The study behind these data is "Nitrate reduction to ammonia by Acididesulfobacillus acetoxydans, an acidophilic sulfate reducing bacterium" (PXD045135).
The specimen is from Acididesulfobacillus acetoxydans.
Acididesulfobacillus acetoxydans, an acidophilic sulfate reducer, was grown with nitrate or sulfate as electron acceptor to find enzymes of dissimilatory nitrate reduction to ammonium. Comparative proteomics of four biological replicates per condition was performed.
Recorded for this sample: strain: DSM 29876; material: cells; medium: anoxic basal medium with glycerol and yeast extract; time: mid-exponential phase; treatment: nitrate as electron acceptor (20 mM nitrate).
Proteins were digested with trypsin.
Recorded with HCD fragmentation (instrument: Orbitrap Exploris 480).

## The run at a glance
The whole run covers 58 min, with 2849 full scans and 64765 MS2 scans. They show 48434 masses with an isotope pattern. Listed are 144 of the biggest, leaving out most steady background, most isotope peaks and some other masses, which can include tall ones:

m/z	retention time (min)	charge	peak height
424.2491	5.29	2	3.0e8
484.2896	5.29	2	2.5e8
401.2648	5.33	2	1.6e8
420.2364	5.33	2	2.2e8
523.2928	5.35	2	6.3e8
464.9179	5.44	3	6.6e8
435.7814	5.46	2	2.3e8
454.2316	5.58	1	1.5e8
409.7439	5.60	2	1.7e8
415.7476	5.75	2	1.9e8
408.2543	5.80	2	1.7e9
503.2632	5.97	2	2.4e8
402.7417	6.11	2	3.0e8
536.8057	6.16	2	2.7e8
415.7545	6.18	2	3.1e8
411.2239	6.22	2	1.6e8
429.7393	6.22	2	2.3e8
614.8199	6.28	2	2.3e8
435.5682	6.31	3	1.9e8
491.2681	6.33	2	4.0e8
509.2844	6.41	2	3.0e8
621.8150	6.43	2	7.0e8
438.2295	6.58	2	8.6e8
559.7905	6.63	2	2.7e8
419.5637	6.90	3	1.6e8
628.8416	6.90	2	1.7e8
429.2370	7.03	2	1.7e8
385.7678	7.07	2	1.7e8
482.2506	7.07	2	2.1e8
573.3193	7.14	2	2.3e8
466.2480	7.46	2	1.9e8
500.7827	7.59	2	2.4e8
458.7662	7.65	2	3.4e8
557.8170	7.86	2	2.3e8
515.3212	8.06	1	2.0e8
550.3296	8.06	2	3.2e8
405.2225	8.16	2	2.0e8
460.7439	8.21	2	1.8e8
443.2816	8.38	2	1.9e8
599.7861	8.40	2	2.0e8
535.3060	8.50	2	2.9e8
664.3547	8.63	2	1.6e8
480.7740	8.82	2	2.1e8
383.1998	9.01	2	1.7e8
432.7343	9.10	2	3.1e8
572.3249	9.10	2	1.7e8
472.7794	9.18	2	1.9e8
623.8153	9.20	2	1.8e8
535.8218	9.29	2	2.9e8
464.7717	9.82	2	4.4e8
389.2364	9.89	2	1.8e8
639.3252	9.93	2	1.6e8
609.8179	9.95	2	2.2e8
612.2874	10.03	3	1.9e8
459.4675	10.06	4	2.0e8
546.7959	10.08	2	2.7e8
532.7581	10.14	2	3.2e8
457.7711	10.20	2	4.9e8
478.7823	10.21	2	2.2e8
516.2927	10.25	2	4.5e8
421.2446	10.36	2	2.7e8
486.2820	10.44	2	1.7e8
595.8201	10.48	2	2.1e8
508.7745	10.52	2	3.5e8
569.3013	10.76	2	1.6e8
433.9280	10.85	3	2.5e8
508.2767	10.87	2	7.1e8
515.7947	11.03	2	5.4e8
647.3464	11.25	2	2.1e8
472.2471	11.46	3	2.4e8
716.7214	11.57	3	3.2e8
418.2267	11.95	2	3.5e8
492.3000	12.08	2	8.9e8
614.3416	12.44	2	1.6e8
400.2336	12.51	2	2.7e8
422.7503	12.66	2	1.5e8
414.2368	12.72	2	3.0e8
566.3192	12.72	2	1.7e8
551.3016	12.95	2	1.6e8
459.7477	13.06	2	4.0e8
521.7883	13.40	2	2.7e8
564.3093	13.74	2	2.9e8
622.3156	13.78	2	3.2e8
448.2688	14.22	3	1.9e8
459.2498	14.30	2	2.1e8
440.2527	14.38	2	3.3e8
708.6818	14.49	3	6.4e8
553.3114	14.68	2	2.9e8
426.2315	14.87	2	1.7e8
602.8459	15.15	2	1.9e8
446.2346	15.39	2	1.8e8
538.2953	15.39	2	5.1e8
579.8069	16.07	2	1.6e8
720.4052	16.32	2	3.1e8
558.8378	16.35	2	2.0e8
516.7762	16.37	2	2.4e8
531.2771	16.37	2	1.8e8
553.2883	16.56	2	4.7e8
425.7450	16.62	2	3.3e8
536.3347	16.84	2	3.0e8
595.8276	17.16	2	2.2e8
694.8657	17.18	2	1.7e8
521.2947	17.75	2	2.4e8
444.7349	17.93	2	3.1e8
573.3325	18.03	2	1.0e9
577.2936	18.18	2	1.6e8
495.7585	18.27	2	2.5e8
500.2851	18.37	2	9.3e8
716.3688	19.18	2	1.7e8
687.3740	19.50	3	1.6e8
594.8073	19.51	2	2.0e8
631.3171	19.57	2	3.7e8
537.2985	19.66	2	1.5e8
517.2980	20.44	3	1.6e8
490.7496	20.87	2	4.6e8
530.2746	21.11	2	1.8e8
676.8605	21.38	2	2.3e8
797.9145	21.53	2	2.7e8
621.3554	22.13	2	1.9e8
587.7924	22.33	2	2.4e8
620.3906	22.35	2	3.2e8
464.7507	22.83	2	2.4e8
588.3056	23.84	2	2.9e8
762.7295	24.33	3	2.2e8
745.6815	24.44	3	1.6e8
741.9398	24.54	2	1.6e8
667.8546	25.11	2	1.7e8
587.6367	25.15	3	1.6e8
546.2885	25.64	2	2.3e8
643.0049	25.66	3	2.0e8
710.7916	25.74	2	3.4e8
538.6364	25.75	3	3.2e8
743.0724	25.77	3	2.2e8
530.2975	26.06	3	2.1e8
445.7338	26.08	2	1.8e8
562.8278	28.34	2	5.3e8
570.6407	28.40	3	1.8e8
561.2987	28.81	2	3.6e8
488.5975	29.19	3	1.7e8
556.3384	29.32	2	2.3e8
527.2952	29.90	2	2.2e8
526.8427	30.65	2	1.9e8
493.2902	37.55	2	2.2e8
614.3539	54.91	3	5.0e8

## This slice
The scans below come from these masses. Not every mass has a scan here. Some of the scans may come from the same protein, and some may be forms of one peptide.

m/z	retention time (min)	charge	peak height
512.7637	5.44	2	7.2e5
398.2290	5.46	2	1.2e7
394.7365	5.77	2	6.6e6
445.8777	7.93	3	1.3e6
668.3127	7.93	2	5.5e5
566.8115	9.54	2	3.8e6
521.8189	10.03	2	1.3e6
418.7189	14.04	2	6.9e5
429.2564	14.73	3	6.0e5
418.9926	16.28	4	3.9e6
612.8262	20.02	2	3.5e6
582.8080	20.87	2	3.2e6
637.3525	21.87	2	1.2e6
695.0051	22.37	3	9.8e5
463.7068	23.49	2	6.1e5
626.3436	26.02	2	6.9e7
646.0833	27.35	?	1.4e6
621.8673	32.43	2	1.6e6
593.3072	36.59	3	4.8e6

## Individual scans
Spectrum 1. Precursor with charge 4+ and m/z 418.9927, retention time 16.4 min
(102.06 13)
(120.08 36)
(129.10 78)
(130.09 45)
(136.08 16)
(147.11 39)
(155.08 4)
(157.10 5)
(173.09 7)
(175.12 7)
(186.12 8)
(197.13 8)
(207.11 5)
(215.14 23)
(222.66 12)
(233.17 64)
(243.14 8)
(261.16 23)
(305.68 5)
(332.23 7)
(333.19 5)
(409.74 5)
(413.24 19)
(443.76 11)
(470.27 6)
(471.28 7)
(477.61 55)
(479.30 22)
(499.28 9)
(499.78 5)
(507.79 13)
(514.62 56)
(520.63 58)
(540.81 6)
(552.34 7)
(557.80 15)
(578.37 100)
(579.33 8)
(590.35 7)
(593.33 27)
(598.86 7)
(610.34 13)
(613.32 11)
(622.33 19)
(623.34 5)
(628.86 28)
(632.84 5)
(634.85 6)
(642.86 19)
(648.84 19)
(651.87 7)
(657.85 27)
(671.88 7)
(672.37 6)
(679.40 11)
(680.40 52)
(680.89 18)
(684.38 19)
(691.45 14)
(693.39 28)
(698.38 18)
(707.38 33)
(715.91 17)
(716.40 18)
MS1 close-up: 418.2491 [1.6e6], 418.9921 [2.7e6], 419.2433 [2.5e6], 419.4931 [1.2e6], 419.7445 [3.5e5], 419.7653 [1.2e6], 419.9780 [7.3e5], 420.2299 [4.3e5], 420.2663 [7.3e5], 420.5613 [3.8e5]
Explained peaks: y1 +K = 147.11; y8 2+ = 471.28; y10 2+ +VR = 598.86; y11 2+ +Y = 680.40; y12 2+ +A = 715.91; y12 3+ = 477.61; y13 3+ +E = 520.63; b2 +IE = 243.14; b9 2+ = 557.80; y1-H2O = 129.10; y1-NH3 = 130.09; y9-NH3 2+ = 540.81; y10-NH3 2+ = 590.35; y11-NH3 2+ = 671.88; y12-NH3 2+ = 707.38; a2 = 215.14; internal LEAV = 413.24; internal RLEA = 470.27; Imm-E = 102.06; Imm-Y = 136.08
Likeliest peptide: IEAYVRPERLEAVK (0.99)

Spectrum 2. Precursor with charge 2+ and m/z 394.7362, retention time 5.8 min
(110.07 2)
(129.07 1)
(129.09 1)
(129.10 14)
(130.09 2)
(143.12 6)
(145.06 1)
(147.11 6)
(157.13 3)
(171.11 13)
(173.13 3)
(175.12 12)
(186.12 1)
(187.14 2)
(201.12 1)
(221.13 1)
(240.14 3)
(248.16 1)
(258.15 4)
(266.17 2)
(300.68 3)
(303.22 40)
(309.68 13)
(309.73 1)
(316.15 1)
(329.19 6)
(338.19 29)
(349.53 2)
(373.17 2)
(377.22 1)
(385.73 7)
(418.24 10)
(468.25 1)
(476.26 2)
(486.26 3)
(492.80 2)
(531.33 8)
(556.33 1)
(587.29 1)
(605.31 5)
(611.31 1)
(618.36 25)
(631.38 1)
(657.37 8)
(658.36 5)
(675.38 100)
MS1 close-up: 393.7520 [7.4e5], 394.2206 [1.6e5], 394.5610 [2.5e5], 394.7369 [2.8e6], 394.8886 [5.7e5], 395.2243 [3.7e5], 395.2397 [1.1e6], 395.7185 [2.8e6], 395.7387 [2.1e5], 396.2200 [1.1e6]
Explained peaks: y1 +R = 175.12; y2 +K = 303.22; y3 +D = 418.24; y4 +L = 531.33; y4 2+ = 266.17; y5 +S = 618.36; y5 2+ = 309.68; y6 +G = 675.38; y6 2+ = 338.19; b2 +IG = 171.11; b3 +S = 258.15; b5 +LD = 486.26; y5-H2O 2+ = 300.68; y6-H2O = 657.37; y6-H2O 2+ = 329.19; b3-H2O = 240.14; b5-H2O = 468.25; a2 = 143.12; prec-H2O 2+ = 385.73; internal GS = 145.06; internal SL-CO = 173.13; internal SL = 201.12; internal SLD = 316.15; internal GSLD = 373.17
Likeliest peptide: IGSLDKR (0.99)

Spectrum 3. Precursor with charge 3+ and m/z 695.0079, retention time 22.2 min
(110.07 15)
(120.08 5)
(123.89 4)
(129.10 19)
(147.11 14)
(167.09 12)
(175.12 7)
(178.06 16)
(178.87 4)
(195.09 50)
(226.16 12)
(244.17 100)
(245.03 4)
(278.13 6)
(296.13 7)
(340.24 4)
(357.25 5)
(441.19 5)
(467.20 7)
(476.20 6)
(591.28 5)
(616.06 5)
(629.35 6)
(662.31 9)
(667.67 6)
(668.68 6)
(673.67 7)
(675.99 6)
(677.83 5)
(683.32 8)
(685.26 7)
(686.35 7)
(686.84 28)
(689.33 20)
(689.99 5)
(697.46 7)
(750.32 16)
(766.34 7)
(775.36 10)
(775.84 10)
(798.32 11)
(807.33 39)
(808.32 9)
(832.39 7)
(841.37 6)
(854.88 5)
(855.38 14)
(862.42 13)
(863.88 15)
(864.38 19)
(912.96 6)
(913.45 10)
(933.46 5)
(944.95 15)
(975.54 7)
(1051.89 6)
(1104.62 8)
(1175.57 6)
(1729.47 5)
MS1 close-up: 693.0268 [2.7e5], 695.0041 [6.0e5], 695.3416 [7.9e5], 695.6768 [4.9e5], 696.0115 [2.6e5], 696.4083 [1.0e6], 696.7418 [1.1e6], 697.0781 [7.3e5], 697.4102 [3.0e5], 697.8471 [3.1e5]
Explained peaks: y1 +K = 147.11; y2 +P = 244.17; y3 +L = 357.25; y6 +LNL = 697.46; y8 +YD = 975.54; y16 2+ = 944.95; b2 +GH = 195.09; b3 +T = 296.13; b13 2+ = 750.32; b14 2+ +N = 807.33; b15 2+ +L = 863.88; y1-H2O = 129.10; y2-H2O = 226.16; y16-CH4SO 2+ = 912.96; b3-H2O = 278.13; b12-NH3 2+ = 685.26; b14-H2O 2+ = 798.32; b15-H2O 2+ = 854.88; b15-NH3 2+ = 855.38; a2 = 167.09; prec-CH4SO 3+ = 673.67; prec-NH3 3+ = 689.33; Imm-H = 110.07; b15 2+ M+1 = 864.38
Likeliest peptide: GHTEM[Oxidation]VNGHEYDLNLLPK (0.99)

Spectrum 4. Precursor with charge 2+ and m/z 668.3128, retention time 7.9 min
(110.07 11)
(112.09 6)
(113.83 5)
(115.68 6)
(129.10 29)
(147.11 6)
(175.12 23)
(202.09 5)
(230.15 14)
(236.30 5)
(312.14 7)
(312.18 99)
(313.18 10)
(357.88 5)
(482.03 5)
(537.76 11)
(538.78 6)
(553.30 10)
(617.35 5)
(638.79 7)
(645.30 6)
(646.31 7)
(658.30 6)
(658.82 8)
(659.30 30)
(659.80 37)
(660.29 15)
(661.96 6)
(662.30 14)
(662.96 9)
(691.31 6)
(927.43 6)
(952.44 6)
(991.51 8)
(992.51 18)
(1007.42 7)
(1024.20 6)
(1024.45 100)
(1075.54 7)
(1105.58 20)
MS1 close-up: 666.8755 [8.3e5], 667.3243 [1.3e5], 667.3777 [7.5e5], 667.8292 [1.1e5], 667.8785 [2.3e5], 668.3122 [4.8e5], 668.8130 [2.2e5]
Explained peaks: y1 +R = 175.12; y2 +H = 312.18; b5 = 645.30; b8 +TYD = 1024.45; b8-NH3 = 1007.42; prec-H2O 2+ = 659.30; prec-NH3 2+ = 659.80; Imm-H = 110.07; Imm-R-NH3 = 112.09
Likeliest peptide: REMVETYDHR (0.90)

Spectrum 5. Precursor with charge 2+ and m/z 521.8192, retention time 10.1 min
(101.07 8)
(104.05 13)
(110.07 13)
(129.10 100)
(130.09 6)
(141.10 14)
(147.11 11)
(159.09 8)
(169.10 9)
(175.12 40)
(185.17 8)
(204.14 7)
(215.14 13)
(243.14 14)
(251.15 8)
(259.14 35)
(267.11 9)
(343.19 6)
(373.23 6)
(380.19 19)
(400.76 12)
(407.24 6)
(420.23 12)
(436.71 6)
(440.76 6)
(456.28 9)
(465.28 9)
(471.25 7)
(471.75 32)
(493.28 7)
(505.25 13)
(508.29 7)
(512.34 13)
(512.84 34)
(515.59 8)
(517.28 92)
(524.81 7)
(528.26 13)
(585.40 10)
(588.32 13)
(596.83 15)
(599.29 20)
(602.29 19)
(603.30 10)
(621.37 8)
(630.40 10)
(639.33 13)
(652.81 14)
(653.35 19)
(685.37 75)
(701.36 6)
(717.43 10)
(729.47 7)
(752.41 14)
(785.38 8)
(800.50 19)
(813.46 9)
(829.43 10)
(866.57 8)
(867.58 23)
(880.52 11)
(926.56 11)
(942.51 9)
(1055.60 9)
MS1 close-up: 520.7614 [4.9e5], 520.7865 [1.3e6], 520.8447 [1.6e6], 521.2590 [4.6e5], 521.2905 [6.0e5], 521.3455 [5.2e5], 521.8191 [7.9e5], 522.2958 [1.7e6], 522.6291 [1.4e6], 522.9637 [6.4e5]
Explained peaks: y1 +K = 147.11; y2 +G = 204.14; y6 = 630.40; y7 +V = 729.47; y8 +A = 800.50; y8 2+ = 400.76; y9 2+ +E = 465.28; b2 +LE = 243.14; y1-H2O = 129.10; y1-NH3 = 130.09; y9-H2O 2+ = 456.28; a2 = 215.14
Likeliest peptide: LEAVKNALGK (0.90)
Probably mixed in: MKLHELKPAPGSTR [z=3] - y1 = 175.12; b3 = 373.23; y4 = 420.23; y5 = 517.28; y6 = 588.32; b5 = 639.33; y7 = 685.37; b6 = 752.41; y8 = 813.46; b7 = 880.52; y9 = 926.56; y10 = 1055.60

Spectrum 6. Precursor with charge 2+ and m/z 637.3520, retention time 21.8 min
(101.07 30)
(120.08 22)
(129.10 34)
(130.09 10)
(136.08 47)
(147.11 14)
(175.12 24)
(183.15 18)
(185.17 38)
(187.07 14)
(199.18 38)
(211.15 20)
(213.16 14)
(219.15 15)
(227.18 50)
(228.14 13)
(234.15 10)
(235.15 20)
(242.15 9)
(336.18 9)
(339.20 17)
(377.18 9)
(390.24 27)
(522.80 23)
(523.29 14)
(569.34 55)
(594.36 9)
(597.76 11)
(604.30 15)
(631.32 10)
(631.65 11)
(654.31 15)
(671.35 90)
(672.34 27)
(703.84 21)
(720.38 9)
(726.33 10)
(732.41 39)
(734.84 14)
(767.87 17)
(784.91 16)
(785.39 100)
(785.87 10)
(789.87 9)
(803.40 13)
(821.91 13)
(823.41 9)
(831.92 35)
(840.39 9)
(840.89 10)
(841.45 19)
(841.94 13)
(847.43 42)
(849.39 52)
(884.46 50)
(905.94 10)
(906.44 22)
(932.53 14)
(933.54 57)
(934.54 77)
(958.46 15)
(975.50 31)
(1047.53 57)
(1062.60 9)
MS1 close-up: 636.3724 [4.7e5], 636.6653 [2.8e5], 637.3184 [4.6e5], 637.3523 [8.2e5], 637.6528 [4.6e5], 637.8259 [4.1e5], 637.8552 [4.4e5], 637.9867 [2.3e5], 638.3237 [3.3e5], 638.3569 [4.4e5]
Explained peaks: y1 +R = 175.12; y6 = 671.35; y6 2+ = 336.18; y7 +N = 785.39; y8 +V = 884.46; y9 +Y = 1047.53; b2 +LL = 227.18; b3 +Y = 390.24; a2 = 199.18; internal YVN = 377.18; Imm-Y = 136.08
Likeliest peptide: LLYVNPVNGER (0.99)
Probably mixed in: DALQDYPPSIR [z=2] - b2 = 187.07; y5 = 569.34; y6 = 732.41; y7 = 847.43; y8 = 975.50

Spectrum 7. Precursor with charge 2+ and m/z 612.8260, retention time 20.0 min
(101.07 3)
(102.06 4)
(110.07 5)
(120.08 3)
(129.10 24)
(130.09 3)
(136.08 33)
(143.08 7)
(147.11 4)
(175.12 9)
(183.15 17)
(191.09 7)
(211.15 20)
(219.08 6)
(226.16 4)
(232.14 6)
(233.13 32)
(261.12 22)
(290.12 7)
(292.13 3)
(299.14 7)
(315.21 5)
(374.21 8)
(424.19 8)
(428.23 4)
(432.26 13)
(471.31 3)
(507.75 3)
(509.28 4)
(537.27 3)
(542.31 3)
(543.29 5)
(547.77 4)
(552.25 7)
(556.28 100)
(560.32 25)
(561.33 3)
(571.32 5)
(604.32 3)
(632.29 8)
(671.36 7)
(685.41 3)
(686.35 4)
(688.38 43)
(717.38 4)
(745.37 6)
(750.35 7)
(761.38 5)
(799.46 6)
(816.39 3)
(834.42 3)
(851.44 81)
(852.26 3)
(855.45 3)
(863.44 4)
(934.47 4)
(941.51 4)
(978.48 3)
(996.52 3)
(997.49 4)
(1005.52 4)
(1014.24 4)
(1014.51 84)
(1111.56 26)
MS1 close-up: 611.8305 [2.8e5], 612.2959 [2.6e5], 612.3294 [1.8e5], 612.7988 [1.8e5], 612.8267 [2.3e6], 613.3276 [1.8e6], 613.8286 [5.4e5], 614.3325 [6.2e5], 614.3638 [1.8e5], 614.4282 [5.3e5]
Explained peaks: y1 +R = 175.12; y2 +G = 232.14; y4 +SL = 432.26; y5 +Q = 560.32; y6 +Q = 688.38; y7 +Y = 851.44; y8 +Y = 1014.51; y8 2+ = 507.75; y9 +P = 1111.56; y9 2+ = 556.28; b2 +LP = 211.15; b3 +Y = 374.21; b4 +Y = 537.27; y5-H2O = 542.31; y5-NH3 = 543.29; y6-NH3 = 671.36; y7-NH3 = 834.42; y8-NH3 = 997.49; y9-NH3 2+ = 547.77; a2 = 183.15; a4 = 509.28; prec-NH3 2+ = 604.32; internal PY-CO = 233.13; internal PY = 261.12; internal YQ = 292.13; internal PYY = 424.19; internal PYYQ = 552.25; Imm-Q = 101.07; Imm-Y = 136.08
Likeliest peptide: LPYYQQSLGR (0.99)

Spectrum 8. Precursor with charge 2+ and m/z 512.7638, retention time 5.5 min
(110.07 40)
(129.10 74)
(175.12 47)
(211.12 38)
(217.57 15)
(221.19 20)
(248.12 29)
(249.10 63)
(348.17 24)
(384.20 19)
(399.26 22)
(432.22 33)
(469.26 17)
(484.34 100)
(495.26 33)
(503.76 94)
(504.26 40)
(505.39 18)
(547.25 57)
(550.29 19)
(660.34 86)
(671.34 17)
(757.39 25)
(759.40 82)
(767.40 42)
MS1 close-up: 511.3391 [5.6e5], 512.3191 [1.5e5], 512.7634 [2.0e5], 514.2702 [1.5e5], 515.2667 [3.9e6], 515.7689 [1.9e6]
Explained peaks: y1 +R = 175.12; y3 +QE = 432.22; y4 +D = 547.25; y5 +I = 660.34; b2-H2O = 248.12; b2-NH3 = 249.10; b3-NH3 = 348.17; prec-H2O 2+ = 503.76; prec-NH3 2+ = 504.26; Imm-H = 110.07
Likeliest peptide: QHVIDQER (0.99)

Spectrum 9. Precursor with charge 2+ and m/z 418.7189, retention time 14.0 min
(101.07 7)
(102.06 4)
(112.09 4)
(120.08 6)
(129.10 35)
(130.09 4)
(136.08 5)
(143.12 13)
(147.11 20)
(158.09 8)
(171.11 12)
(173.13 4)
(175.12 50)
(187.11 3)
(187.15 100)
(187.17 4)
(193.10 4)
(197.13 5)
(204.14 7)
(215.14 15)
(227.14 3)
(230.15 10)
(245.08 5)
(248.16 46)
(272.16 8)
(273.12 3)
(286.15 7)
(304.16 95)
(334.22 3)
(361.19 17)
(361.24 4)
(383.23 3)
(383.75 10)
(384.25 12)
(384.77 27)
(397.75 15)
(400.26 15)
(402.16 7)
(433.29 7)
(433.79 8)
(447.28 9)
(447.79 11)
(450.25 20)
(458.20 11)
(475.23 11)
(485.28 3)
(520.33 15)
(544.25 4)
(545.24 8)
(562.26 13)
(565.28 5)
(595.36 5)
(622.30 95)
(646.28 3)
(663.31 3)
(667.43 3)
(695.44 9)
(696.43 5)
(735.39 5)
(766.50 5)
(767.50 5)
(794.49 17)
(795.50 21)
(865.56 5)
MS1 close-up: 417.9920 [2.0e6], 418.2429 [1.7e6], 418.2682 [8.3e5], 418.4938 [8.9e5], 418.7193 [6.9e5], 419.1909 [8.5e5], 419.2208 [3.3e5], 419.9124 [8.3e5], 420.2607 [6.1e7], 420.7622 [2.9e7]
Explained peaks: y1 +R = 175.12; y3 +FQ = 450.25; y4 +D = 565.28; y5 +G = 622.30; y6 +L = 735.39; b2 +TL = 215.14; b3 +G = 272.16; y1-NH3 = 158.09; y2-NH3 = 286.15; b2-H2O = 197.13; a2 = 187.15; Imm-Q = 101.07; Imm-R-NH3 = 112.09; Imm-F = 120.08
Likeliest peptide: TLGDFQR (0.99)
Probably mixed in: AKERPLVVLTSNGER [z=4] - y2 = 304.16; y3 = 361.19; y4 = 475.23; b4 = 485.28; y5 = 562.26; y6 = 663.31; b7 = 794.49

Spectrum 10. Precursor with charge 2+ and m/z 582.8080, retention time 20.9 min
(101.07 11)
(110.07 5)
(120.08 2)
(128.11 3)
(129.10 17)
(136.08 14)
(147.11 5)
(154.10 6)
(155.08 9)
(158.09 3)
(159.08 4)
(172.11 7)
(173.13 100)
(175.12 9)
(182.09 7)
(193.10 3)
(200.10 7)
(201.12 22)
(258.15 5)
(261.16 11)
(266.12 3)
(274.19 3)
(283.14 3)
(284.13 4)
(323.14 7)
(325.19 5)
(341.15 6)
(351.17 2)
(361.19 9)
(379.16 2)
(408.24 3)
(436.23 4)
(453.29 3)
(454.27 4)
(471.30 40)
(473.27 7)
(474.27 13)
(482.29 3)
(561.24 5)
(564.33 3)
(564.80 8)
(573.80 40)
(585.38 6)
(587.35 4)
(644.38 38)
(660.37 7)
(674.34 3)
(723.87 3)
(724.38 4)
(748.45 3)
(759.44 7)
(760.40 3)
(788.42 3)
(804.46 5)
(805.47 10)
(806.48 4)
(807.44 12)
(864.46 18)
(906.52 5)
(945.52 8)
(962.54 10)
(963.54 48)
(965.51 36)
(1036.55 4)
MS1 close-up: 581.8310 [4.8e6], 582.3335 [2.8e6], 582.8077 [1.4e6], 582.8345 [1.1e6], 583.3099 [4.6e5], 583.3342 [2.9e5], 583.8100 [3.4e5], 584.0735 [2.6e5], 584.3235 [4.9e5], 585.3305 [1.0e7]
Explained peaks: y1 +R = 175.12; y3 +GE = 361.19; y4 +L = 474.27; y5 +L = 587.35; y6 +G = 644.38; y7 +Y = 807.44; y8 +G = 864.46; y9 +T = 965.51; y10 +A = 1036.55; b2 +QA = 200.10; y1-NH3 = 158.09; b2-H2O = 182.09; b3-H2O = 283.14; b3-NH3 = 284.13; b4-NH3 = 341.15; b6-NH3 = 561.24; a1 = 101.07; a2 = 172.11; prec-H2O 2+ = 573.80; internal TGYG = 379.16; Imm-Y = 136.08
Likeliest peptide: QATGYGLLGER (0.99)

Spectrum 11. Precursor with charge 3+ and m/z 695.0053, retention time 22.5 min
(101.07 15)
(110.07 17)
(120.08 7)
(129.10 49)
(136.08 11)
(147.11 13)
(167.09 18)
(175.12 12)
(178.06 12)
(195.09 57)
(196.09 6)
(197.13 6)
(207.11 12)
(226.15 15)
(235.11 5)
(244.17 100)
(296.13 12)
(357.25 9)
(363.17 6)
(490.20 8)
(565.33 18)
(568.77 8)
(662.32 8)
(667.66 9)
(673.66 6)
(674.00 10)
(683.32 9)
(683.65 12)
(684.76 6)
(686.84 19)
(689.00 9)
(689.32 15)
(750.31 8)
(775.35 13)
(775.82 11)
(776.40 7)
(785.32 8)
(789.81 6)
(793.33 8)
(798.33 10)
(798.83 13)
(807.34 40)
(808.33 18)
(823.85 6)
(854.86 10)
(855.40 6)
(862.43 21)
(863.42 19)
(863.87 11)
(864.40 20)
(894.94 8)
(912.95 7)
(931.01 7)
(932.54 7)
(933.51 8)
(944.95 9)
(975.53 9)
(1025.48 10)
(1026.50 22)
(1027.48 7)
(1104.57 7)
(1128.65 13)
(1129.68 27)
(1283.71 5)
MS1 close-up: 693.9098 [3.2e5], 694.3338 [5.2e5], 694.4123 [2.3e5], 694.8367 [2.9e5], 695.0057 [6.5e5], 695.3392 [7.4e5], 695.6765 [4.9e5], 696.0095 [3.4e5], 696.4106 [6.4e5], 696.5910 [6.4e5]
The same precursor as scan 3 and at about the same time. The peaks in common include that scan's b13 2+, b14 2+, b15 2+, y1, y2, y3, y8 and y16 2+.
Explained peaks: y1 +K = 147.11; y2 +P = 244.17; y3 +L = 357.25; y8 = 975.53; y16 2+ = 944.95; b2 +GH = 195.09; b3 +T = 296.13; b7 = 785.32; b9 2+ +GH = 490.20; b13 2+ = 750.31; b14 2+ +N = 807.34; b15 2+ +L = 863.87; y1-H2O = 129.10; y2-H2O = 226.15; y16-CH4SO 2+ = 912.95; b12-H2O 2+ = 684.76; b14-H2O 2+ = 798.33; b14-NH3 2+ = 798.83; b15-H2O 2+ = 854.86; a2 = 167.09; prec-H2O 3+ = 689.00; prec-NH3 3+ = 689.32; Imm-H = 110.07; Imm-Y = 136.08; b2 M+1 = 196.09
Likeliest peptide: GHTEM[Oxidation]VNGHEYDLNLLPK (0.99)

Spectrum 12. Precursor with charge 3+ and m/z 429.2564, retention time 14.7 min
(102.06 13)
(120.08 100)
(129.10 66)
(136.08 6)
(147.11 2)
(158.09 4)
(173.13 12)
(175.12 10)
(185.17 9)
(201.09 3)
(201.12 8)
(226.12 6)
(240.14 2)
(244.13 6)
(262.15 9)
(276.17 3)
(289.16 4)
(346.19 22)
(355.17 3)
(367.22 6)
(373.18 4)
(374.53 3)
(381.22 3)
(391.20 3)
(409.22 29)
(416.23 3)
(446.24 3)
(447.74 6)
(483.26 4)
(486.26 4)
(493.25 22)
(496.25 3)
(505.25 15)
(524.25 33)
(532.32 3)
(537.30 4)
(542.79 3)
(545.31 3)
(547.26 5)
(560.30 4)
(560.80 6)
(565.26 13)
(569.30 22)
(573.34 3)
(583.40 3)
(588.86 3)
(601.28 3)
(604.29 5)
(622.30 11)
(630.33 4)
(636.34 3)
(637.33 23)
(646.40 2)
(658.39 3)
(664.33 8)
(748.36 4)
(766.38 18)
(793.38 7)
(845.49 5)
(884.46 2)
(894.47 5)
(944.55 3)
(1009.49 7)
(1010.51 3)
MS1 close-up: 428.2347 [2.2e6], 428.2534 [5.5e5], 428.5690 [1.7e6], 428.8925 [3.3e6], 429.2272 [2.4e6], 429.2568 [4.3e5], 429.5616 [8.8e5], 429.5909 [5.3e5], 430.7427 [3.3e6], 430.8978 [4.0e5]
Explained peaks: y1 +K = 147.11; y5 = 646.40; y7 +AQ = 845.49; y8 +V = 944.55; y9 2+ +E = 537.30; y1-H2O = 129.10; a2 = 185.17; Imm-E = 102.06
Likeliest peptide: VIEVAQTLREK (0.90)
Probably mixed in: FKDKELDFSR [z=3] - y1 = 175.12; y2 = 262.15; b2 = 276.17; b3 = 391.20; y3 = 409.22; y4 = 524.25; y5 = 637.33; y6 = 766.38; y7 = 894.47

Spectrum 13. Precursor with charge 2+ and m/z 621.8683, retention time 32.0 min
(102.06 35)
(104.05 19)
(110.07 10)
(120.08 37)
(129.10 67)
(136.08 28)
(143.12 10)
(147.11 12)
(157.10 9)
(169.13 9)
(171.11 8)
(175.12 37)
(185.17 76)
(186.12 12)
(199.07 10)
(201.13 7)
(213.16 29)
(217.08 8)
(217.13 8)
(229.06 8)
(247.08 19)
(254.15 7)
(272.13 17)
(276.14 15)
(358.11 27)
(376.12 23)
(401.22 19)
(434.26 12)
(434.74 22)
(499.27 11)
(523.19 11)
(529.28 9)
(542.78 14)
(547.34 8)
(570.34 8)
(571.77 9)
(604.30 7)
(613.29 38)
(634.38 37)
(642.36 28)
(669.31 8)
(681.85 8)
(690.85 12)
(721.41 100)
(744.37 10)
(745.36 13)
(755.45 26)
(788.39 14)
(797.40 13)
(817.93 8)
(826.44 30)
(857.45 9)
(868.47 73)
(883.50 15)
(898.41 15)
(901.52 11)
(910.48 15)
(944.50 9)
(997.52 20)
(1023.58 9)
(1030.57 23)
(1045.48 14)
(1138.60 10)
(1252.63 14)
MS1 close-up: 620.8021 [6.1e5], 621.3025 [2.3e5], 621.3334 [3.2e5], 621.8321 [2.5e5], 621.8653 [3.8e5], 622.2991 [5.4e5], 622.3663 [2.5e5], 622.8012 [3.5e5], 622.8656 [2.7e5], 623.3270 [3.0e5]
Explained peaks: y1 +R = 175.12; y3 +PE = 401.22; y4 +Q = 529.28; y5 +L = 642.36; y6 +I = 755.45; y7 +Q = 883.50; y8 +F = 1030.57; b2 +VL = 213.16; a2 = 185.17; Imm-E = 102.06; Imm-F = 120.08
Likeliest peptide: VLFQILQPER (0.99)
Probably mixed in: LVGTIQNDILKEYMAR [z=3] - y5 = 669.31; y6 = 797.40; y7 = 910.48; y8 = 1023.58; y9 = 1138.60; y10 = 1252.63

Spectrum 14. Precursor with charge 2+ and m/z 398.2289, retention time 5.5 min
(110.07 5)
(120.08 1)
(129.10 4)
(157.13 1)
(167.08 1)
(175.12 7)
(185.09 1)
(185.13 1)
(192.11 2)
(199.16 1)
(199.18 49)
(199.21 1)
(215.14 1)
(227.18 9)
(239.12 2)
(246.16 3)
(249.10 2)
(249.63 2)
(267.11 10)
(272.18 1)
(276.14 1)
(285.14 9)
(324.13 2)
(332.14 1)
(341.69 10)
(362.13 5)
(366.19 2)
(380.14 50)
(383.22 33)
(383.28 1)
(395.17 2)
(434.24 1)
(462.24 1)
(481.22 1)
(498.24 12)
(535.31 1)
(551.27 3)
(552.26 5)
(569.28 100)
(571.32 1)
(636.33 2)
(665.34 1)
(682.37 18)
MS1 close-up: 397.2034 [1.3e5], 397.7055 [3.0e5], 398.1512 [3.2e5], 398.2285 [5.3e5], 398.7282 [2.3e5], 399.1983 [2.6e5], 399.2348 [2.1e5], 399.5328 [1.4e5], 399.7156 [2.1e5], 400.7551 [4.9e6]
Explained peaks: y1 +R = 175.12; y2 +A = 246.16; y3 +H = 383.22; y4 +D = 498.24; y4 2+ = 249.63; y5 +A = 569.28; y5 2+ = 285.14; y6 +I = 682.37; y6 2+ = 341.69; b2 +LI = 227.18; y3-NH3 = 366.19; y4-NH3 = 481.22; y5-H2O = 551.27; y5-NH3 = 552.26; y5-H2O 2+ = 276.14; y6-NH3 = 665.34; a2 = 199.18; internal IA-CO = 157.13; internal IA = 185.13; internal ADH = 324.13; internal ADHA = 395.17; Imm-H = 110.07
Likeliest peptide: LIADHAR (0.99)

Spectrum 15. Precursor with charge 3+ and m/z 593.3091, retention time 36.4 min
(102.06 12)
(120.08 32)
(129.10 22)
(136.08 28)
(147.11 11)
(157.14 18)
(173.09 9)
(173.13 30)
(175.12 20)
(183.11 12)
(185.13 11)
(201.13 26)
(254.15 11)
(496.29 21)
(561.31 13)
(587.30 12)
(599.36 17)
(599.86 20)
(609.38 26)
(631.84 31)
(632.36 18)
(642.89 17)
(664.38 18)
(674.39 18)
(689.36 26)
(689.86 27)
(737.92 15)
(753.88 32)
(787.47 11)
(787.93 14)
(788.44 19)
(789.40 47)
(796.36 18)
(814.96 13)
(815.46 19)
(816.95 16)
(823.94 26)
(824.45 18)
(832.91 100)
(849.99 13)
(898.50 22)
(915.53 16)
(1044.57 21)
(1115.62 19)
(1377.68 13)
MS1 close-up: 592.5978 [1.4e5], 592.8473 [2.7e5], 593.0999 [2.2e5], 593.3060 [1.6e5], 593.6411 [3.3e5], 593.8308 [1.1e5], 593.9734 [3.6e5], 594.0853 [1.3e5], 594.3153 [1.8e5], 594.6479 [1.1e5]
Explained peaks: y1 +K = 147.11; y4 +REE = 561.31; y5 +L = 674.39; y6 +L = 787.47; y7 +Q = 915.53; y8 +E = 1044.57; y9 +A = 1115.62; y10 2+ +F = 631.84; y11 2+ +D = 689.36; y12 2+ +E = 753.88; y13 2+ +A = 789.40; y14 2+ +S = 832.91; b2 +LS = 201.13; y1-H2O = 129.10; y7-NH3 = 898.50; b2-H2O = 183.11; b3-H2O = 254.15; a2 = 173.13; prec-H2O 3+ = 587.30; Imm-E = 102.06; Imm-F = 120.08; y11 2+ M+1 = 689.86
Likeliest peptide: LSAEDFAEQLLREEK (0.99)

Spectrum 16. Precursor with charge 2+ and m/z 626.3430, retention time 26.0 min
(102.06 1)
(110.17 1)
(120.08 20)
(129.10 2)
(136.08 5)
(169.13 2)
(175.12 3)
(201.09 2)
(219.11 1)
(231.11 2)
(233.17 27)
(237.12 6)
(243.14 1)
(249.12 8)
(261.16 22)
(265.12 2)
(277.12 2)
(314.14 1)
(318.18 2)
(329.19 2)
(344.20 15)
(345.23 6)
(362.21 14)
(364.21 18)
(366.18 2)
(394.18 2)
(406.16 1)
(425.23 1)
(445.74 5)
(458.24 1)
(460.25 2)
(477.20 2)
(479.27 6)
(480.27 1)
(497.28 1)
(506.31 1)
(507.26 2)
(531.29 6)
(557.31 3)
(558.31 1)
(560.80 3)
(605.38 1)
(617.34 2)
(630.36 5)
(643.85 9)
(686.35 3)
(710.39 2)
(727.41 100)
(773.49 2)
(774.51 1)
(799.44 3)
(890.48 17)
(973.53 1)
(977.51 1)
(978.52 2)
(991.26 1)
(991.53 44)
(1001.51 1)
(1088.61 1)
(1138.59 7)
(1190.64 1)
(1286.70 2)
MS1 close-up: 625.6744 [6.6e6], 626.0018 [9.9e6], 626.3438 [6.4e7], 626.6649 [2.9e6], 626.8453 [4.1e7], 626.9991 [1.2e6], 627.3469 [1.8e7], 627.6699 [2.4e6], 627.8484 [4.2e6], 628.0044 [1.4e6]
Explained peaks: y1 +R = 175.12; y3 +AV = 345.23; y4 +D = 460.25; y5 +A = 531.29; y6 +V = 630.36; y7 +P = 727.41; y7 2+ = 364.21; y8 +Y = 890.48; y8 2+ = 445.74; y9 +T = 991.53; y10 +F = 1138.59; b2 +IF = 261.16; b3 +T = 362.21; y7-NH3 = 710.39; y10-H2O 2+ = 560.80; b3-H2O = 344.20; b4-H2O = 507.26; a2 = 233.17; prec-H2O 2+ = 617.34; internal FT-H2O = 231.11; internal TY-CO = 237.12; internal FT = 249.12; internal TY = 265.12; Imm-F = 120.08; Imm-Y = 136.08
Likeliest peptide: IFTYPVADAVR (0.99)
Probably mixed in: AIHALVEDQVLEVEPGR [z=3] - y3 = 329.19; y4 = 458.24; b5 = 506.31; y5 = 557.31; b6 = 605.38; y6 = 686.35; y7 = 799.44; b9 = 977.51

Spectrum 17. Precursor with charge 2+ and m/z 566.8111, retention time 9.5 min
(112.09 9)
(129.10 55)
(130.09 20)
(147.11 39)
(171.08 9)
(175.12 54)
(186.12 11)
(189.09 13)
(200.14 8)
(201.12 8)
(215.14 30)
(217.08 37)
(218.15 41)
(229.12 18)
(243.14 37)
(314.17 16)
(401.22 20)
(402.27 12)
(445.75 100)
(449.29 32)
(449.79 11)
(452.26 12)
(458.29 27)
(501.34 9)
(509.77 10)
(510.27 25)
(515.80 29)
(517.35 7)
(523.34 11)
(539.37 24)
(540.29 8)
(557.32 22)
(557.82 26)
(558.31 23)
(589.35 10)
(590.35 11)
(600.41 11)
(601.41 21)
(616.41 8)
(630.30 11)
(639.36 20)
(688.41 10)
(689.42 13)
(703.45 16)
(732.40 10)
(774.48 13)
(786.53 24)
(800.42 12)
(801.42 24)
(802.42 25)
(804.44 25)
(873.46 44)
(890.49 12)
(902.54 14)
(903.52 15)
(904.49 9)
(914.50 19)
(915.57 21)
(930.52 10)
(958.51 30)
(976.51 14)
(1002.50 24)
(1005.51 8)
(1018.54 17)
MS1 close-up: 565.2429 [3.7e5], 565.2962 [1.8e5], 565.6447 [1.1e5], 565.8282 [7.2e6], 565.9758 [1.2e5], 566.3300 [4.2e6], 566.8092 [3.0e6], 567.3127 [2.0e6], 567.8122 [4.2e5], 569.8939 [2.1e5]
Explained peaks: y1 +R = 175.12; y3 +PE = 401.22; y4 +R = 557.32; y7 +AYV = 890.49; y7 2+ = 445.75; y8 2+ +E = 510.27; b2 +IE = 243.14; b3 +A = 314.17; b6 +YVR = 732.40; b8 +PE = 958.51; y4-NH3 = 540.29; y5-NH3 = 639.36; y6-NH3 = 802.42; y7-NH3 = 873.46; y8-NH3 = 1002.50; a2 = 215.14; prec-NH3 2+ = 558.31; Imm-R-NH3 = 112.09
Likeliest peptide: IEAYVRPER (0.99)
Probably mixed in: ETGAASVTLKR [z=2] - y4 = 517.35; y5 = 616.41; y6 = 703.45; y7 = 774.48

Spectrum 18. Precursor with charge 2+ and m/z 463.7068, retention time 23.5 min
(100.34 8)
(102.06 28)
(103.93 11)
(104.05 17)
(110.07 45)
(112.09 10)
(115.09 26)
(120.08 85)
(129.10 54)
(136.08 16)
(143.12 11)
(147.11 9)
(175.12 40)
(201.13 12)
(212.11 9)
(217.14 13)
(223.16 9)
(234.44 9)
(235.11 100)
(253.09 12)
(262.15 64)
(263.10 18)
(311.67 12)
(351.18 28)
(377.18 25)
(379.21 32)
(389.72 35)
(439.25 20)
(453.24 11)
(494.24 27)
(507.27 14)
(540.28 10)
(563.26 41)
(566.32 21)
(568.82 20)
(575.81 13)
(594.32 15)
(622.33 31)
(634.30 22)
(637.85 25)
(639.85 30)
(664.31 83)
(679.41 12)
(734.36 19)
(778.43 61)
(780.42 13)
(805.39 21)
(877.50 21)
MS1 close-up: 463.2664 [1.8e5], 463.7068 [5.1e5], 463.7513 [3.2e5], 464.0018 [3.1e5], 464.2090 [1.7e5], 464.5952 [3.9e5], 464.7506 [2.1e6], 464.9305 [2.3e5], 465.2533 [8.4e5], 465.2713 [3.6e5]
Explained peaks: y1 +R = 175.12; y2 +S = 262.15; y3 +D = 377.18; y4 +W = 563.26; y5 +T = 664.31; b2 +DF = 263.10; a2 = 235.11; Imm-R-NH3 = 112.09; Imm-F = 120.08
Likeliest peptide: DFTWDSR (0.99)

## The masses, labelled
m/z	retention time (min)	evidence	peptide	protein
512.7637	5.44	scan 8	QHVIDQER	NADP-reducing hydrogenase subunit HndC (A0A8S0WQB3)
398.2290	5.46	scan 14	LIADHAR	Nitrogen regulatory protein P-II (A0A8S0W3H4)
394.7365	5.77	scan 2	IGSLDKR	Alpha-glucosidase 2 (A0A8S0W849)
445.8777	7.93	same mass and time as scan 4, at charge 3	REMVETYDHR	Aminotransferase (A0A8S0VXT4)
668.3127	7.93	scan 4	REMVETYDHR	Aminotransferase (A0A8S0VXT4)
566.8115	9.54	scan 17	IEAYVRPER	Nitrogen regulatory protein P-II (A0A8S0W3H4)
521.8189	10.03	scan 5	LEAVKNALGK	Nitrogen regulatory protein P-II (A0A8S0W3H4)
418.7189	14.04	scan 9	TLGDFQR	Phenylacetate-coenzyme A ligase (A0A8S0XCR7)
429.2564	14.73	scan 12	VIEVAQTLREK	Alpha-glucosidase 2 (A0A8S0W849)
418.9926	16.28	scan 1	IEAYVRPERLEAVK	Nitrogen regulatory protein P-II (A0A8S0W3H4)
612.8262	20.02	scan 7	LPYYQQSLGR	Phenylacetate-coenzyme A ligase (A0A8S0XCR7)
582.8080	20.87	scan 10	QATGYGLLGER	NADP-reducing hydrogenase subunit HndC (A0A8S0WQB3)
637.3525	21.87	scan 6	LLYVNPVNGER	NADP-reducing hydrogenase subunit HndC (A0A8S0WQB3)
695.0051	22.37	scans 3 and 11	GHTEM[Oxidation]VNGHEYDLNLLPK	Nitrogen regulatory protein P-II (A0A8S0W3H4)
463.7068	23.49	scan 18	DFTWDSR	Alpha-glucosidase 2 (A0A8S0W849)
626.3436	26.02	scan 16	IFTYPVADAVR	Nitrogen regulatory protein P-II (A0A8S0W3H4)
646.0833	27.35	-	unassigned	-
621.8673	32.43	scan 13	VLFQILQPER	Methionine synthase (A0A8S0WF89)
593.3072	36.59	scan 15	LSAEDFAEQLLREEK	Aminotransferase (A0A8S0VXT4)

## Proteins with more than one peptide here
- Scans 1, 3, 5, 11, 14, 16 and 17: 6 peptides of Nitrogen regulatory protein P-II (DEACI_2355, A0A8S0W3H4). These scans cover residues 4-22, 41-58, 76-82 and 91-101 of its 112 residues.
- Scans 2, 12 and 18: 3 peptides of Alpha-glucosidase 2 (DEACI_0580, A0A8S0W849). These scans cover residues 144-150, 261-271 and 290-296 of its 778 residues.
- Scans 4 and 15: 2 peptides of Aminotransferase (DEACI_1965, A0A8S0VXT4). These scans cover residues 287-296 and 329-343 of its 386 residues.
- Scans 6, 8 and 10: 3 peptides of NADP-reducing hydrogenase subunit HndC (DEACI_0389, A0A8S0WQB3). These scans cover residues 206-216, 365-375 and 682-689 of its 708 residues.
- Scans 7 and 9: 2 peptides of Phenylacetate-coenzyme A ligase (DEACI_0825, A0A8S0XCR7). These scans cover residues 22-31 and 42-48 of its 419 residues.